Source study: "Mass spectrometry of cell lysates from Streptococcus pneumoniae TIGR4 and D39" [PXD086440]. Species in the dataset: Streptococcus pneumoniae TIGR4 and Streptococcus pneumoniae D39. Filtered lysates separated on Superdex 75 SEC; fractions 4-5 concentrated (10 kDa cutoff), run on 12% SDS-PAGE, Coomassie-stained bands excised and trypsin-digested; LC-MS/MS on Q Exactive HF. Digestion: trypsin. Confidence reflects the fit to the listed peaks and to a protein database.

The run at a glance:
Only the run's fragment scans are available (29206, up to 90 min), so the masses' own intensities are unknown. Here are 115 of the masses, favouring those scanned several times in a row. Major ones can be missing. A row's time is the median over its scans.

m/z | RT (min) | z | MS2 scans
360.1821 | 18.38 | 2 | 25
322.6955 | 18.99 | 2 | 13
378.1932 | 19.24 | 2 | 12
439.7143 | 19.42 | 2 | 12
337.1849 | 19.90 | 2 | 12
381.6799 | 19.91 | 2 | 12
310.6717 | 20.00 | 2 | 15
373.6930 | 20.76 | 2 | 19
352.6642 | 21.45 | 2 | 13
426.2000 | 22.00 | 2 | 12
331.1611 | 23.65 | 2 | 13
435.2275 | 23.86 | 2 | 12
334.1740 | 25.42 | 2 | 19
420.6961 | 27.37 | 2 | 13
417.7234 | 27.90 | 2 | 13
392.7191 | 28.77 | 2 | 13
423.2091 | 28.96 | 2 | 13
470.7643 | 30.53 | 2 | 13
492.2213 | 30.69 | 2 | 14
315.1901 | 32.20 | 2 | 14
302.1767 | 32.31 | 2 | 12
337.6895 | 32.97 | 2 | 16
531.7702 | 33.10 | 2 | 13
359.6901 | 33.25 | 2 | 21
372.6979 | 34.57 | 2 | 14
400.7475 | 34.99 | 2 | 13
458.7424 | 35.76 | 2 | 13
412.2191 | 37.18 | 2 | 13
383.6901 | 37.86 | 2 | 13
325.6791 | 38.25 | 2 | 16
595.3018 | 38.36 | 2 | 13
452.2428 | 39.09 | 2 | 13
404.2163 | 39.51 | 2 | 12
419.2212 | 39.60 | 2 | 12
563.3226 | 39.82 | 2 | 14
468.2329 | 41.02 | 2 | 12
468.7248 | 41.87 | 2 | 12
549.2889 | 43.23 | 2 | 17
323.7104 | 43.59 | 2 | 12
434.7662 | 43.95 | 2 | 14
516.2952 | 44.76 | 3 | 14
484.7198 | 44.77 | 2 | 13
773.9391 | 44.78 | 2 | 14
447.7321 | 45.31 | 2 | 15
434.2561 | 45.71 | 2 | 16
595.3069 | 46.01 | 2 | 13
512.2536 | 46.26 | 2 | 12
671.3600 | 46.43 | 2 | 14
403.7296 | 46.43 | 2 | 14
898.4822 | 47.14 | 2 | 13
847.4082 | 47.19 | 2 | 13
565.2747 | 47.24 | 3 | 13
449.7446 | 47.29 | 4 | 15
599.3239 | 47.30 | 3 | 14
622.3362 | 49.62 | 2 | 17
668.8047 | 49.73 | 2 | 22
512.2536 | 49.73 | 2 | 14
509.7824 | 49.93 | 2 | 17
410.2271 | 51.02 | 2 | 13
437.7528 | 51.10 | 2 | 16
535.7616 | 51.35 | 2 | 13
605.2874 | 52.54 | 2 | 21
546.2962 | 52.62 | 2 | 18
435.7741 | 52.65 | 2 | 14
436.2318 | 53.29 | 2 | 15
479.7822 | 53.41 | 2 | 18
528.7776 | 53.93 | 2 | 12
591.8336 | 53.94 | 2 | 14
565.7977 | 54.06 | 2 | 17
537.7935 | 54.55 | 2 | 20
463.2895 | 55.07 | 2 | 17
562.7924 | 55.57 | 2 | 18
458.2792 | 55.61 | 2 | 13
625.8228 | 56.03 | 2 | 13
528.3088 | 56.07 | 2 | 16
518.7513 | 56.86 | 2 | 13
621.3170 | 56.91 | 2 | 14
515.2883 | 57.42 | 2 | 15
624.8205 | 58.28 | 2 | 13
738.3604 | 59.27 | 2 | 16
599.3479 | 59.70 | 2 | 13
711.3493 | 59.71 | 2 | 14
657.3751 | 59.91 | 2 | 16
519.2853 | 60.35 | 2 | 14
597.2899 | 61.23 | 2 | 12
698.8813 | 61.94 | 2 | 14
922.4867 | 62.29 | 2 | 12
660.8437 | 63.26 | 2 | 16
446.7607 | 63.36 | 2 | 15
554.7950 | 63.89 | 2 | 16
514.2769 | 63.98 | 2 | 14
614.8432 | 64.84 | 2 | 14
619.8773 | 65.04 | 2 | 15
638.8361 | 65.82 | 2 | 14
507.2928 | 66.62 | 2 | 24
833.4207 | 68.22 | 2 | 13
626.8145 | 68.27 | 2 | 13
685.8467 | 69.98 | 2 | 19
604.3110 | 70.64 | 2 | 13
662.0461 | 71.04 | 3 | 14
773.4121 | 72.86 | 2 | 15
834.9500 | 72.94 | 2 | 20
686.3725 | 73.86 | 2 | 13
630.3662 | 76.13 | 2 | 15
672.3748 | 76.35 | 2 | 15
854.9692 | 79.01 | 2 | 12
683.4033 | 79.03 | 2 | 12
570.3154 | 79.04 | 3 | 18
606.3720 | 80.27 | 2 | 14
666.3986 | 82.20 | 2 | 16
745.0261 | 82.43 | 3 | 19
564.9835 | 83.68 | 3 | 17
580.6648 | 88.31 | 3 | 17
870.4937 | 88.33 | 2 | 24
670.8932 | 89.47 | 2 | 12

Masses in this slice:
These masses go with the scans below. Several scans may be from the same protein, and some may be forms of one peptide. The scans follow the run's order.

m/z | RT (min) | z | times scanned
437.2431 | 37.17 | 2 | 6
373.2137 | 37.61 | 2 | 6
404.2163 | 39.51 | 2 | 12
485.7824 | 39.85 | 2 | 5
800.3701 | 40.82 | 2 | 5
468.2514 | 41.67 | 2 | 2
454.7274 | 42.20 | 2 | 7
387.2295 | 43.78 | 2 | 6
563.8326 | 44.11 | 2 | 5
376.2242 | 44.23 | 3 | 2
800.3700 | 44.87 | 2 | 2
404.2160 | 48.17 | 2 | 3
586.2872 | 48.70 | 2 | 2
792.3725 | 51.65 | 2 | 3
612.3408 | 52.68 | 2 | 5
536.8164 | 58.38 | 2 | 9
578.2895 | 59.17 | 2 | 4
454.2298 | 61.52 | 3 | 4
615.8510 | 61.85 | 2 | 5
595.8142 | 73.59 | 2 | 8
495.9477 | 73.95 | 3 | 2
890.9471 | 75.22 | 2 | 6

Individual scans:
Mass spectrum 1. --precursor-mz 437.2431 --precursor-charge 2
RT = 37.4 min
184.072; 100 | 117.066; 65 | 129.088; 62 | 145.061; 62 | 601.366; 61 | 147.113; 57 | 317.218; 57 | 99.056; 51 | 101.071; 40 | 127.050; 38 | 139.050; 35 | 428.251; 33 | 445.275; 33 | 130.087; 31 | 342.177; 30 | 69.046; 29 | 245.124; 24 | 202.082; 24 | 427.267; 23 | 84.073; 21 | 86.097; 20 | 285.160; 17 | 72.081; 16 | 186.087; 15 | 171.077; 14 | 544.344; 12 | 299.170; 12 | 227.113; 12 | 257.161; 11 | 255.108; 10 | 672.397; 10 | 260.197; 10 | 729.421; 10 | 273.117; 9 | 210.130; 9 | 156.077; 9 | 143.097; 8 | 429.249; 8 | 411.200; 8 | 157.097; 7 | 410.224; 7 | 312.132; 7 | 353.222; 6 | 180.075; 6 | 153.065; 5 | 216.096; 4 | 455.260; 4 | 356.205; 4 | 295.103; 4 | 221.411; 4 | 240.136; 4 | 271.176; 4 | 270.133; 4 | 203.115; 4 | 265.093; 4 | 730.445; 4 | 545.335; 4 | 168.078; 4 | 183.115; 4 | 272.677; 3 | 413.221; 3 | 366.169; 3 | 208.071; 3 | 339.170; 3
Fragment assignments:
V immonium	72.081
L/I immonium	86.097
Q immonium	101.071
a2	117.066
b2-H2O	127.050
y1-NH3	130.087
b2	145.061
y1	147.113
int. GV	157.097
b3-H2O	184.072
int. QG	186.087
b3	202.082
int. SGA	216.096
a4	245.124
b4-H2O	255.108
y2	260.197
y5(2+)	272.677
b4	273.117
int. QGI	299.170
b5-H2O	312.132
y3	317.218
int. GVQG	342.177
b6-H2O	411.200
y4-H2O	427.267
y4-NH3	428.251
y4	445.275
y5	544.344
y6	601.366
y7	672.397
y8	729.421
Best candidate: GSGAGVQGIK
Chance of being right: 99%

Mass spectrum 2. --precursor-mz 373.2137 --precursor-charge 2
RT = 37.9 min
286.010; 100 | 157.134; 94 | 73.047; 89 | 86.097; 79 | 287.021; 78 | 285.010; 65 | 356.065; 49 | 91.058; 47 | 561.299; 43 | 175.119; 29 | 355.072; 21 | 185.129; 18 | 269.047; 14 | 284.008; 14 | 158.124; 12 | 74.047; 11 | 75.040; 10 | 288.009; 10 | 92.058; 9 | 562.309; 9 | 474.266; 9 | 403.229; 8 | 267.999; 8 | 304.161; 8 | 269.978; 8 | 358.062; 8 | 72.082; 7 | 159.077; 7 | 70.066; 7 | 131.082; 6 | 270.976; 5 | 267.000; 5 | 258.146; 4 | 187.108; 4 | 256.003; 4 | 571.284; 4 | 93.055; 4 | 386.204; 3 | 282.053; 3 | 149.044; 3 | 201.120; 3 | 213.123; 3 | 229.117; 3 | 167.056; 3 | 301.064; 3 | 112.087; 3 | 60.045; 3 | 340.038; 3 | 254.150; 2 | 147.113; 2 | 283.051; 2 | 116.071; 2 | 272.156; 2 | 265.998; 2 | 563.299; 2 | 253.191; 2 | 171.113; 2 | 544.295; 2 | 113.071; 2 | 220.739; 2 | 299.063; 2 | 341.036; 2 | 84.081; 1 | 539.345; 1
Fragment assignments:
S immonium	60.045
V immonium	72.082
L/I immonium	86.097
R-NH3 immonium	112.087
a2	157.134
y1	175.119
b2	185.129
b3-H2O	254.150
int. SAV	258.146
y2	304.161
y3-NH3	386.204
y3	403.229
y4	474.266
y5	561.299
Best candidate: ALSAVER
Chance of being right: 99%

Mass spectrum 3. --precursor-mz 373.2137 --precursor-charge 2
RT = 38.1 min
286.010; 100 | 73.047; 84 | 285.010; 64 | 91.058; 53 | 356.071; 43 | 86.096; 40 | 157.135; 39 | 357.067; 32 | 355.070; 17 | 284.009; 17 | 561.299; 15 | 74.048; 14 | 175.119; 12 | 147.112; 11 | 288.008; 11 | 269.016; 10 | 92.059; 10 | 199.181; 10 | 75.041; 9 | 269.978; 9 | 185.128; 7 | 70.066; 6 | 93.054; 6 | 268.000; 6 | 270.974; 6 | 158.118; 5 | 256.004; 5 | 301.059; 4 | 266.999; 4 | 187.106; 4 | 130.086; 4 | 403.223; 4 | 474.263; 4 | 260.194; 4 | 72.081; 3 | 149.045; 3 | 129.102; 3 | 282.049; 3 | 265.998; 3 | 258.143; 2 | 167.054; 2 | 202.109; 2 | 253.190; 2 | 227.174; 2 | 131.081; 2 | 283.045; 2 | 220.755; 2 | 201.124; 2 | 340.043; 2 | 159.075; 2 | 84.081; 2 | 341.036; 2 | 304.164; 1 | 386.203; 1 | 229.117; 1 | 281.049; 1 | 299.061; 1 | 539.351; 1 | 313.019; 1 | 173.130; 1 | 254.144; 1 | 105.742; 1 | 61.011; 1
Same precursor as scan 2 and at about the same time. The peaks in common include that scan's b2, y1, y2, y3, y4 and y5.
Fragment assignments:
V immonium	72.081
L/I immonium	86.096
a2	157.135
y1	175.119
b2	185.128
y2	304.164
y3-NH3	386.203
y3	403.223
y4	474.263
y5	561.299
Best candidate: ALSAVER
Chance of being right: 98%

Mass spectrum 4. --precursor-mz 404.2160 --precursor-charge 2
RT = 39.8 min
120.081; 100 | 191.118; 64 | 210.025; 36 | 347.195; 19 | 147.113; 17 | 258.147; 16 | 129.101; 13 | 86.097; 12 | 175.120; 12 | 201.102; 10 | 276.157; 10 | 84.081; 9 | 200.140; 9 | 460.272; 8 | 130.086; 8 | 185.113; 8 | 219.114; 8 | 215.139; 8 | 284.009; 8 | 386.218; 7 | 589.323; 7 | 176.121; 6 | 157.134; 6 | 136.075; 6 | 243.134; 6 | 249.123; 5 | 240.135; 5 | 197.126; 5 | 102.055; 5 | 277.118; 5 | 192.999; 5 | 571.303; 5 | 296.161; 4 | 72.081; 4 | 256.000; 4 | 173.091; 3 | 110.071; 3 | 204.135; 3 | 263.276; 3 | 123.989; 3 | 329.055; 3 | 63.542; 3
Fragment assignments:
K-NH3 immonium	84.081
L/I immonium	86.097
E immonium	102.055
F immonium	120.081
y1-H2O	129.101
y1-NH3	130.086
y1	147.113
a2	191.118
b2-H2O	201.102
int. EI-CO	215.139
b2	219.114
int. EI	243.134
int. FE-CO	249.123
y2-H2O	258.147
y2	276.157
int. FE	277.118
y3	347.195
y5	589.323
Best candidate: AFEIAEK
Chance of being right: 99%

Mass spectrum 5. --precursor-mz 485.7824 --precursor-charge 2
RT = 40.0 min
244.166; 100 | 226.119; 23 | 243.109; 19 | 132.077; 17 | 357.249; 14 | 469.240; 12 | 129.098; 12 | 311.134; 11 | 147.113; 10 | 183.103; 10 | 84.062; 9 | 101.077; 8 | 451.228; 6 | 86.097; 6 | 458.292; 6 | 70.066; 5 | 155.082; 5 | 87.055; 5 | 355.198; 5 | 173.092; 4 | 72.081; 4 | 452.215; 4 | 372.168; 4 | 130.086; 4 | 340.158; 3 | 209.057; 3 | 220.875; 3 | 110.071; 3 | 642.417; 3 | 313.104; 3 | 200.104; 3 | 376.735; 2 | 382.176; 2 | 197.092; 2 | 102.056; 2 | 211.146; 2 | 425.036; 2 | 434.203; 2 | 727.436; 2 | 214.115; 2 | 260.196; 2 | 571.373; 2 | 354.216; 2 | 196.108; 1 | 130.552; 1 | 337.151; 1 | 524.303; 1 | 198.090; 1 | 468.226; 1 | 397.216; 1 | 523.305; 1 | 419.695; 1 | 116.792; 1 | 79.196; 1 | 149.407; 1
Fragment assignments:
P immonium	70.066
L/I immonium	86.097
a1	102.056
y1-NH3	130.086
y1	147.113
a2	173.092
y2	260.196
b3-H2O	311.134
y3	357.249
y7-H2O(2+)	376.735
b4-H2O	382.176
y4	458.292
y5	571.373
y6	642.417
Best candidate: EAQALTPIK
Chance of being right: 99%

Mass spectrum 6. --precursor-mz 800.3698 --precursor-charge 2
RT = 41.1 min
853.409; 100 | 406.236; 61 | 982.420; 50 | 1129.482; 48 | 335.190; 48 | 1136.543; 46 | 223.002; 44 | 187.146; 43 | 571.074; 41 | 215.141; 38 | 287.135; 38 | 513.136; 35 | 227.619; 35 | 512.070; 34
Fragment assignments:
a2	187.146
b2	215.141
int. TGQ	287.135
y3	335.190
y4	406.236
y9	853.409
y11	1129.482
Best candidate: ITGQAM(+15.99)EGGGFEATSK
Chance of being right: 90%

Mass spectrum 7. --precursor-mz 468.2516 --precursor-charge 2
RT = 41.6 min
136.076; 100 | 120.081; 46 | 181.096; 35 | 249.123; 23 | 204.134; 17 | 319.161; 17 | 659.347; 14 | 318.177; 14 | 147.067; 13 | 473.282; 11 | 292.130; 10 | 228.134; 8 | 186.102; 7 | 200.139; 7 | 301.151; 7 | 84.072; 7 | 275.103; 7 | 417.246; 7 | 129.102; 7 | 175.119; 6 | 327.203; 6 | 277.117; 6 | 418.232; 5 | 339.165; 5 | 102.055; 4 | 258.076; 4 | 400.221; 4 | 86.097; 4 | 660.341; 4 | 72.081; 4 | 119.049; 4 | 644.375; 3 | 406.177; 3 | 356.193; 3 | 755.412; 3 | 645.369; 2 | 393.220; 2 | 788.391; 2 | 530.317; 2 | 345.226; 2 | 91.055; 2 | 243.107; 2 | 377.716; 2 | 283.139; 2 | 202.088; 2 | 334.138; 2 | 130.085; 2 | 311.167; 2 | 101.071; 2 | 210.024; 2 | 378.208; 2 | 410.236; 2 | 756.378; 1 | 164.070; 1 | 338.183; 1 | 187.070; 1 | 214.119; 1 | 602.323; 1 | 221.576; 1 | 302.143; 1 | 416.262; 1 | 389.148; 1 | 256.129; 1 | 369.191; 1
Fragment assignments:
V immonium	72.081
L/I immonium	86.097
Q immonium	101.071
y1-H2O	129.102
y1-NH3	130.085
Y immonium	136.076
y2	204.134
b2-NH3	275.103
b2	292.130
y3-NH3	301.151
y3	318.177
int. NLV	327.203
int. QNL	356.193
y7-NH3(2+)	378.208
b3-NH3	389.148
y4-NH3	400.221
b3	406.177
y4	417.246
y6	644.375
y7-NH3	755.412
Best candidate: YQNLVNGK
Chance of being right: 99%
Likely interfering peptide: FEGEGAAVR, charge 2, m/z 468.23; its peaks: y1 175.119, b2 277.117, b3 334.138, y3 345.226, y4 416.262, y5 473.282, y6 602.323, y7 659.347, y8 788.391

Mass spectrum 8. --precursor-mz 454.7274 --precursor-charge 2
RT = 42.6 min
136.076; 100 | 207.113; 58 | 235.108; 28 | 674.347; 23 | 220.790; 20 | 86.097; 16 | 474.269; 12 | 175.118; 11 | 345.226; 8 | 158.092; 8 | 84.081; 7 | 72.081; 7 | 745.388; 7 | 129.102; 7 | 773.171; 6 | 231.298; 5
Fragment assignments:
L/I immonium	86.097
Y immonium	136.076
y1-NH3	158.092
y1	175.118
a2	207.113
b2	235.108
y3	345.226
y4	474.269
y6	674.347
y7	745.388
Best candidate: YAAEEGLR
Chance of being right: 99%

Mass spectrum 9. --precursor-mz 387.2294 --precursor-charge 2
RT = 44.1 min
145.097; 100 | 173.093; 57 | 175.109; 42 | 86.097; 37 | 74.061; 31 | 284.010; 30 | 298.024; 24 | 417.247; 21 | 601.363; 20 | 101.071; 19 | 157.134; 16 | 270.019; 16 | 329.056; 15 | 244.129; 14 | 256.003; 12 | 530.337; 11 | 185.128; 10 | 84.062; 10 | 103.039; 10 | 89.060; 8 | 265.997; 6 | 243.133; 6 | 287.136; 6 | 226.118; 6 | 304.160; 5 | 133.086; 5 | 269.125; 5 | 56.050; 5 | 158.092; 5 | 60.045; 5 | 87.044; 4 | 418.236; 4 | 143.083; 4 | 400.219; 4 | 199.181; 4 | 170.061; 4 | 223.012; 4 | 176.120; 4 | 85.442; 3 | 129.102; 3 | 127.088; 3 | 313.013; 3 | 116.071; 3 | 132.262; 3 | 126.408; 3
Fragment assignments:
a1	74.061
L/I immonium	86.097
int. AA	143.083
a2	145.097
int. AI-CO	157.134
y1-NH3	158.092
b2	173.093
int. AI	185.128
b3-H2O	226.118
int. LE	243.133
b3	244.129
y2-NH3	287.136
y2	304.160
y3-NH3	400.219
y3	417.247
y4	530.337
y5	601.363
Best candidate: TAAILER
Chance of being right: 98%

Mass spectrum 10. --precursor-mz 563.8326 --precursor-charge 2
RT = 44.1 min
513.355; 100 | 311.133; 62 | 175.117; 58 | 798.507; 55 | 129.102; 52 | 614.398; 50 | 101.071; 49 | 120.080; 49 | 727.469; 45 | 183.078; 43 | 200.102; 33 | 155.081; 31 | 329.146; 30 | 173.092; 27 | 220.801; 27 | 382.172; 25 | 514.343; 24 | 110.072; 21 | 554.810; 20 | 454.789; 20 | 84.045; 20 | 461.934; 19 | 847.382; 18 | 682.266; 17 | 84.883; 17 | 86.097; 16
Compared with scan 5, this peptide measures about 156.10 Da heavier. Moved by the same mass: scan 5's y3 to 513.355 (y4 here), y4 to 614.398 (y5 here), y5 to 727.469 (y6 here), y6 to 798.507 (y7 here).
Fragment assignments:
E-H2O immonium	84.045
L/I immonium	86.097
Q immonium	101.071
a2	173.092
y1	175.117
b2-H2O	183.078
int. AQ	200.102
b3-H2O	311.133
b3	329.146
b4-H2O	382.172
y8-H2O(2+)	454.789
y4	513.355
y5	614.398
y6	727.469
y7	798.507
Best candidate: EAQALTPIKR
Chance of being right: 99%

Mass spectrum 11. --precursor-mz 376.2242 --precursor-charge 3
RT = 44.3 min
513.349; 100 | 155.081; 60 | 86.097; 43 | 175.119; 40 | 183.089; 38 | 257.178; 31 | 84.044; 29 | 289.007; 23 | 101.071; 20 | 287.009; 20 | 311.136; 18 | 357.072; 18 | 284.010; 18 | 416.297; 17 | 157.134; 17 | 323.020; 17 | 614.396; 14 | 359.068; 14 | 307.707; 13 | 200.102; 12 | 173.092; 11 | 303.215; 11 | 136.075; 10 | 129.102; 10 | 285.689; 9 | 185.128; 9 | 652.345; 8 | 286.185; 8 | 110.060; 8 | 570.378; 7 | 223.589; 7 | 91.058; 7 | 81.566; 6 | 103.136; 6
The same neutral mass as scan 10, in a different charge state and at about the same time. Recurring here: scan 10's y1, y4 and y5.
Fragment assignments:
E-H2O immonium	84.044
L/I immonium	86.097
Q immonium	101.071
int. AL-CO	157.134
a2	173.092
y1	175.119
int. AL	185.128
int. AQ	200.102
y4(2+)	257.178
y2-NH3	286.185
y2	303.215
b3-H2O	311.136
y3	416.297
y4	513.349
y5	614.396
Best candidate: EAQALTPIKR
Chance of being right: 99%

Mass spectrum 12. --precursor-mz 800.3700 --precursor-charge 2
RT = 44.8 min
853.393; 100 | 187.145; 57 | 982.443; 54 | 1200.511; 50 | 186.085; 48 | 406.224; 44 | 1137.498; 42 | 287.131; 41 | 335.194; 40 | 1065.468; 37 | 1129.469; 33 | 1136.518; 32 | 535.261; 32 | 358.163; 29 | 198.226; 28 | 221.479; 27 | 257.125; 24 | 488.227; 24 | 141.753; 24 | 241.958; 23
Same precursor as scan 6, but 4 min later. Shared peaks include scan 6's y3, y9 and y11.
Fragment assignments:
int. GQ	186.085
a2	187.145
int. GQA	257.125
int. TGQ	287.131
y3	335.194
y4	406.224
y5	535.261
y9	853.393
y10	982.443
b11	1065.468
y11	1129.469
y12-CH4SO	1136.518
y12	1200.511
Best candidate: ITGQAM(+15.99)EGGGFEATSK
Chance of being right: 90%

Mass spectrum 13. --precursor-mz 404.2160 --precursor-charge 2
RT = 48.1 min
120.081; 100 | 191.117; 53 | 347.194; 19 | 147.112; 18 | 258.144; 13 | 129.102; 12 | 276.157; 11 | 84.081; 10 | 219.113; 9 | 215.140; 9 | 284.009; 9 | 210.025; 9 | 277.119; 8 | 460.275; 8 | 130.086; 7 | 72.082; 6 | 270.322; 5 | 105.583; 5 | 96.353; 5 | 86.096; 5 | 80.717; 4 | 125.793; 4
The same precursor as scan 4, but 8 min later. The peaks in common include scan 4's b2, y1, y2 and y3.
Fragment assignments:
K-NH3 immonium	84.081
L/I immonium	86.096
F immonium	120.081
y1-H2O	129.102
y1-NH3	130.086
y1	147.112
a2	191.117
b2	219.113
y2-H2O	258.144
y2	276.157
int. FE	277.119
y3	347.194
y4	460.275
Best candidate: AFEIAEK
Chance of being right: 99%

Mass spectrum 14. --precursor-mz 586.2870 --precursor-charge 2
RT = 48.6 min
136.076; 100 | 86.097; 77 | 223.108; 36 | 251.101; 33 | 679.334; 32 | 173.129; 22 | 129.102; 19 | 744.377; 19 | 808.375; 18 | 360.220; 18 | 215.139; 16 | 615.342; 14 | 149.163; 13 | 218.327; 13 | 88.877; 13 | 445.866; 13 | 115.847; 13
Fragment assignments:
L/I immonium	86.097
y1-H2O	129.102
Y immonium	136.076
a2	223.108
b2	251.101
y3	360.220
y6-CH4SO	615.342
y6	679.334
y7	808.375
Best candidate: YSIEAM(+15.99)TNVK
Chance of being right: 90%

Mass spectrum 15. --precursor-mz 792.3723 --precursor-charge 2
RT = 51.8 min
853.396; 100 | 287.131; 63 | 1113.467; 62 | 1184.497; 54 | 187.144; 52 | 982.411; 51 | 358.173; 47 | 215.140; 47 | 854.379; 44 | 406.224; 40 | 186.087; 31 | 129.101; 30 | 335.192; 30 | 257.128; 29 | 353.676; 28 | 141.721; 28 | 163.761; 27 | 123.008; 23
Relative to scan 6, the neutral mass is about 16.00 Da lighter. Recurring here: scan 6's b2, y3 and y9. Moved by the same mass: that scan's y11 to 1113.467.
Fragment assignments:
y1-H2O	129.101
int. GQ	186.087
a2	187.144
b2	215.140
int. TGQ	287.131
y3	335.192
y4	406.224
y9	853.396
y11	1113.467
y12	1184.497
Best candidate: ITGQAMEGGGFEATSK
Chance of being right: 90%

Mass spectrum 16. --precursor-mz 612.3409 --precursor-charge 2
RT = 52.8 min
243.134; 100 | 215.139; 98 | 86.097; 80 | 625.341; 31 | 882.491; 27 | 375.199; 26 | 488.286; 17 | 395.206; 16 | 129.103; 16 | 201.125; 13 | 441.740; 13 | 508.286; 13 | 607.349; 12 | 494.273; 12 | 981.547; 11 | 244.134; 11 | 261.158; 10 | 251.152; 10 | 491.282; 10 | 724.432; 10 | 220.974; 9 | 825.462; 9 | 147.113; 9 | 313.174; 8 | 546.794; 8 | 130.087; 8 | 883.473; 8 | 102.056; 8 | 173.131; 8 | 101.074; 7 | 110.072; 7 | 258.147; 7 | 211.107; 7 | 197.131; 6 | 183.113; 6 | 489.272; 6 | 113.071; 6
Fragment assignments:
L/I immonium	86.097
E immonium	102.056
H immonium	110.072
y1-H2O	129.103
y1-NH3	130.087
y1	147.113
int. TV-H2O	183.113
int. TV	201.125
a2	215.139
b2	243.134
y2-NH3	244.134
int. HI	251.152
int. VGT	258.147
y2	261.158
y5(2+)	313.174
y3	375.199
int. GTVH	395.206
y8(2+)	441.740
y4	488.286
y9(2+)	491.282
y10-H2O(2+)	546.794
y5	625.341
y7	825.462
y8	882.491
y9	981.547
Best candidate: LEVGTVHINNK
Chance of being right: 99%

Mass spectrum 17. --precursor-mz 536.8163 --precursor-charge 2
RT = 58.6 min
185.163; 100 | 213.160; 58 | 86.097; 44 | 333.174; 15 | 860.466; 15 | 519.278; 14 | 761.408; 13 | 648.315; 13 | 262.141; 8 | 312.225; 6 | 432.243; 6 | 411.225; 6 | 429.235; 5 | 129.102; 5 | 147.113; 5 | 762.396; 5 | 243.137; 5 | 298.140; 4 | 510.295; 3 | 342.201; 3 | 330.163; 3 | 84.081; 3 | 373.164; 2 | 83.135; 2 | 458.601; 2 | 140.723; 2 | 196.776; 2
Fragment assignments:
K-NH3 immonium	84.081
L/I immonium	86.097
y1-H2O	129.102
y1	147.113
a2	185.163
b2	213.160
y2	262.141
b3	312.225
int. LES	330.163
y3	333.174
int. VLE	342.201
int. VLES	429.235
y4	432.243
y5	519.278
y6	648.315
y7	761.408
y8	860.466
Best candidate: VIVLESVADK
Chance of being right: 70%
Other contenders: VLVLESVADK (confidence 30%)
The I/L forms fit the peaks equally well.

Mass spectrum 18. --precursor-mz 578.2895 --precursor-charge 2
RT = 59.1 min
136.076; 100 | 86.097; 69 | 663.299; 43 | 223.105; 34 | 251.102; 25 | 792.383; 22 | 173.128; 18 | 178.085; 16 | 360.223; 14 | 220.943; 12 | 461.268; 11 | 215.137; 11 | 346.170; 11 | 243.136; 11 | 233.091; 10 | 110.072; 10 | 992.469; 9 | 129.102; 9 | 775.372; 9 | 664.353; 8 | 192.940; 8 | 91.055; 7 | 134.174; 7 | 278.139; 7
Compared with scan 14, this peptide measures about 16.00 Da lighter. The peaks in common include scan 14's b2 and y3. Moved by the same mass: that scan's y7 to 792.383.
Fragment assignments:
L/I immonium	86.097
y1-H2O	129.102
Y immonium	136.076
int. IE-CO	215.137
a2	223.105
b2-H2O	233.091
int. IE	243.136
b2	251.102
b3-H2O	346.170
y3	360.223
y4	461.268
y7-NH3	775.372
y7	792.383
Best candidate: YSIEAMTNVK
Chance of being right: 90%

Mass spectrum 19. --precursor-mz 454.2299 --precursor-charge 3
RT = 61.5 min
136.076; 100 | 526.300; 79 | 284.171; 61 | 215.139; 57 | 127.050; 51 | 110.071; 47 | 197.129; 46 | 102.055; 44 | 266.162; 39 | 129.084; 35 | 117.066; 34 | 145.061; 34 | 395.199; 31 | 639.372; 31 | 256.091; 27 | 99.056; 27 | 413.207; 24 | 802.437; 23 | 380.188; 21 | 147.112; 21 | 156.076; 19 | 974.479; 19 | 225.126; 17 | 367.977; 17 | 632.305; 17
Fragment assignments:
E immonium	102.055
H immonium	110.071
a2	117.066
b2-H2O	127.050
Y immonium	136.076
b2	145.061
y1	147.112
b3-H2O	256.091
y2	284.171
int. IEH	380.188
y3-H2O	395.199
y3	413.207
y4	526.300
y5	639.372
y6	802.437
y8	974.479
Best candidate: GSEIGDYIIEHK
Chance of being right: 99%

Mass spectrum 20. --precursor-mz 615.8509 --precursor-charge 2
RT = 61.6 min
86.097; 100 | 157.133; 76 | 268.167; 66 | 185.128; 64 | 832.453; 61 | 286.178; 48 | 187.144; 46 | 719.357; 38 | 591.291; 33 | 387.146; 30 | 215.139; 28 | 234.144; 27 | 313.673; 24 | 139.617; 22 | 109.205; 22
Fragment assignments:
L/I immonium	86.097
a2	157.133
b2	185.128
int. TL-CO	187.144
int. TL	215.139
y2	234.144
b3-H2O	268.167
b3	286.178
y5	591.291
y6	719.357
y7	832.453
Best candidate: LATLLQEEVSK
Chance of being right: 99%

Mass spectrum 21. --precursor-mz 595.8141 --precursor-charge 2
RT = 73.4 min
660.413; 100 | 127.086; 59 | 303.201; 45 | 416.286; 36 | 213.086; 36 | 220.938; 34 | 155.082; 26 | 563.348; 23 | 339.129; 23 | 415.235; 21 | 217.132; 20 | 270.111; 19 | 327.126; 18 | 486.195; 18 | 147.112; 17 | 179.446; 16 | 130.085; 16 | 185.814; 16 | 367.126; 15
Fragment assignments:
a2	127.086
y1-NH3	130.085
y1	147.112
b2	155.082
int. PD	213.086
b3	270.111
y3	303.201
int. PDN	327.126
b4-NH3	367.126
int. PFLG	415.235
y4	416.286
y5	563.348
y6	660.413
Best candidate: GPDNFPFLGVK
Chance of being right: 99%

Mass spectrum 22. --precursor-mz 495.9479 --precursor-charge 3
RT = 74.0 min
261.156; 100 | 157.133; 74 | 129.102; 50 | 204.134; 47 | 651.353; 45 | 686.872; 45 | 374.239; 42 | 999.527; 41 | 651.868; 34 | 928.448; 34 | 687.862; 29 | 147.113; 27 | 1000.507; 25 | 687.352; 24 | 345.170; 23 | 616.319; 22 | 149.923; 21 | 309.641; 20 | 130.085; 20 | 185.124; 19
Fragment assignments:
y1-H2O	129.102
y1-NH3	130.085
y1	147.113
a2	157.133
y2	204.134
y3	261.156
int. GMR	345.170
y4	374.239
y12(2+)	651.353
y13(2+)	686.872
Best candidate: LAGMRPIMLELGGK
Chance of being right: 90%

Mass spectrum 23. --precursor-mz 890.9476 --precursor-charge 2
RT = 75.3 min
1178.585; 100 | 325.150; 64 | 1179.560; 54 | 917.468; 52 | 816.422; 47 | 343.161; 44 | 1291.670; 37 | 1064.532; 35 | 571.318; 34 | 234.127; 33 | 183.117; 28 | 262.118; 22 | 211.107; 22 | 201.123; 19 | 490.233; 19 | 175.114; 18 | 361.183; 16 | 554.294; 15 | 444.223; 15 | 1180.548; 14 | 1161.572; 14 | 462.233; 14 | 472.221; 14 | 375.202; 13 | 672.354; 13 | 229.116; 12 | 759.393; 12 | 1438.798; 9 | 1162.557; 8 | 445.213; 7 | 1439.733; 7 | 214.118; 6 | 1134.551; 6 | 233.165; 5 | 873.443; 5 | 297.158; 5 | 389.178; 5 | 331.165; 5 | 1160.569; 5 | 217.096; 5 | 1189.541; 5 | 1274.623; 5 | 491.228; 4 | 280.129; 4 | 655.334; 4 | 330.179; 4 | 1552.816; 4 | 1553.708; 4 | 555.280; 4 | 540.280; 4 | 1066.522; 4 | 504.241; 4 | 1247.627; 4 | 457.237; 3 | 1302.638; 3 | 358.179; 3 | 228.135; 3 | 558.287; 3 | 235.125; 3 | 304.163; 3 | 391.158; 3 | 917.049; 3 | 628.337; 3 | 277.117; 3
Fragment assignments:
a2	201.123
b2-H2O	211.107
int. VN	214.118
int. IN	228.135
b2	229.116
int. NF	262.118
y2	304.163
b3-H2O	325.150
b3	343.161
y3	361.183
int. NFI	375.202
y4-NH3	457.237
a4	462.233
b4-H2O	472.221
b4	490.233
y5-NH3	554.294
y5	571.318
y6-NH3	655.334
y6	672.354
y7	759.393
y8	816.422
y9	917.468
y10	1064.532
y11-H2O	1160.569
y11-NH3	1161.572
y11	1178.585
y12-NH3	1274.623
y12	1291.670
Best candidate: EVNFINFTGSTPIGER
Chance of being right: 99%

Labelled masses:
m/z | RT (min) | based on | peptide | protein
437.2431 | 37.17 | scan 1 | GSGAGVQGIK | gapN
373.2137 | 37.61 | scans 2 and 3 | ALSAVER | gapN
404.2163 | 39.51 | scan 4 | AFEIAEK | gapN
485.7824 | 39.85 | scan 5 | EAQALTPIK | gapN
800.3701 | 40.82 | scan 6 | ITGQAM(+15.99)EGGGFEATSK | gapN
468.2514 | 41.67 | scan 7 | YQNLVNGK | gapN
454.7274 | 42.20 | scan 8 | YAAEEGLR | gapN
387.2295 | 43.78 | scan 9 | TAAILER | gapN
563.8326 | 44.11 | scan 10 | EAQALTPIKR | gapN
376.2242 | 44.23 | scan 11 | EAQALTPIKR | gapN
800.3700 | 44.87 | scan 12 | ITGQAM(+15.99)EGGGFEATSK | gapN
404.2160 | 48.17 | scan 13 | AFEIAEK | gapN
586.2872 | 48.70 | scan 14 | YSIEAM(+15.99)TNVK | gapN
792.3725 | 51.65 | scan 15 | ITGQAMEGGGFEATSK | gapN
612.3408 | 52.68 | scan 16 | LEVGTVHINNK | gapN
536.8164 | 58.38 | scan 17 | VIVLESVADK (I or L uncertain) | gapN
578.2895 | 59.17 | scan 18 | YSIEAMTNVK | gapN
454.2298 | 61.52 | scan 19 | GSEIGDYIIEHK | gapN
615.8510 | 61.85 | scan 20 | LATLLQEEVSK | gapN
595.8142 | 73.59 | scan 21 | GPDNFPFLGVK | gapN
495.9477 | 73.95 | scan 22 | LAGMRPIMLELGGK | gapN
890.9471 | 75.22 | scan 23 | EVNFINFTGSTPIGER | gapN

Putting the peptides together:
- Scans 1, 2, 3, 4, 5, 6, 7, 8, 9, 10, 11, 12, 13, 14, 15, 16, 17, 18, 19, 20, 21, 22 and 23: 17 peptides of NADP-dependent glyceraldehyde-3-phosphate dehydrogenase (gapN, A0A0H2UQ00). These scans cover residues 4-11, 57-63, 70-76, 109-132, 209-236, 240-253, 289-309, 344-353, 416-433 and 437-467 of its 474 residues.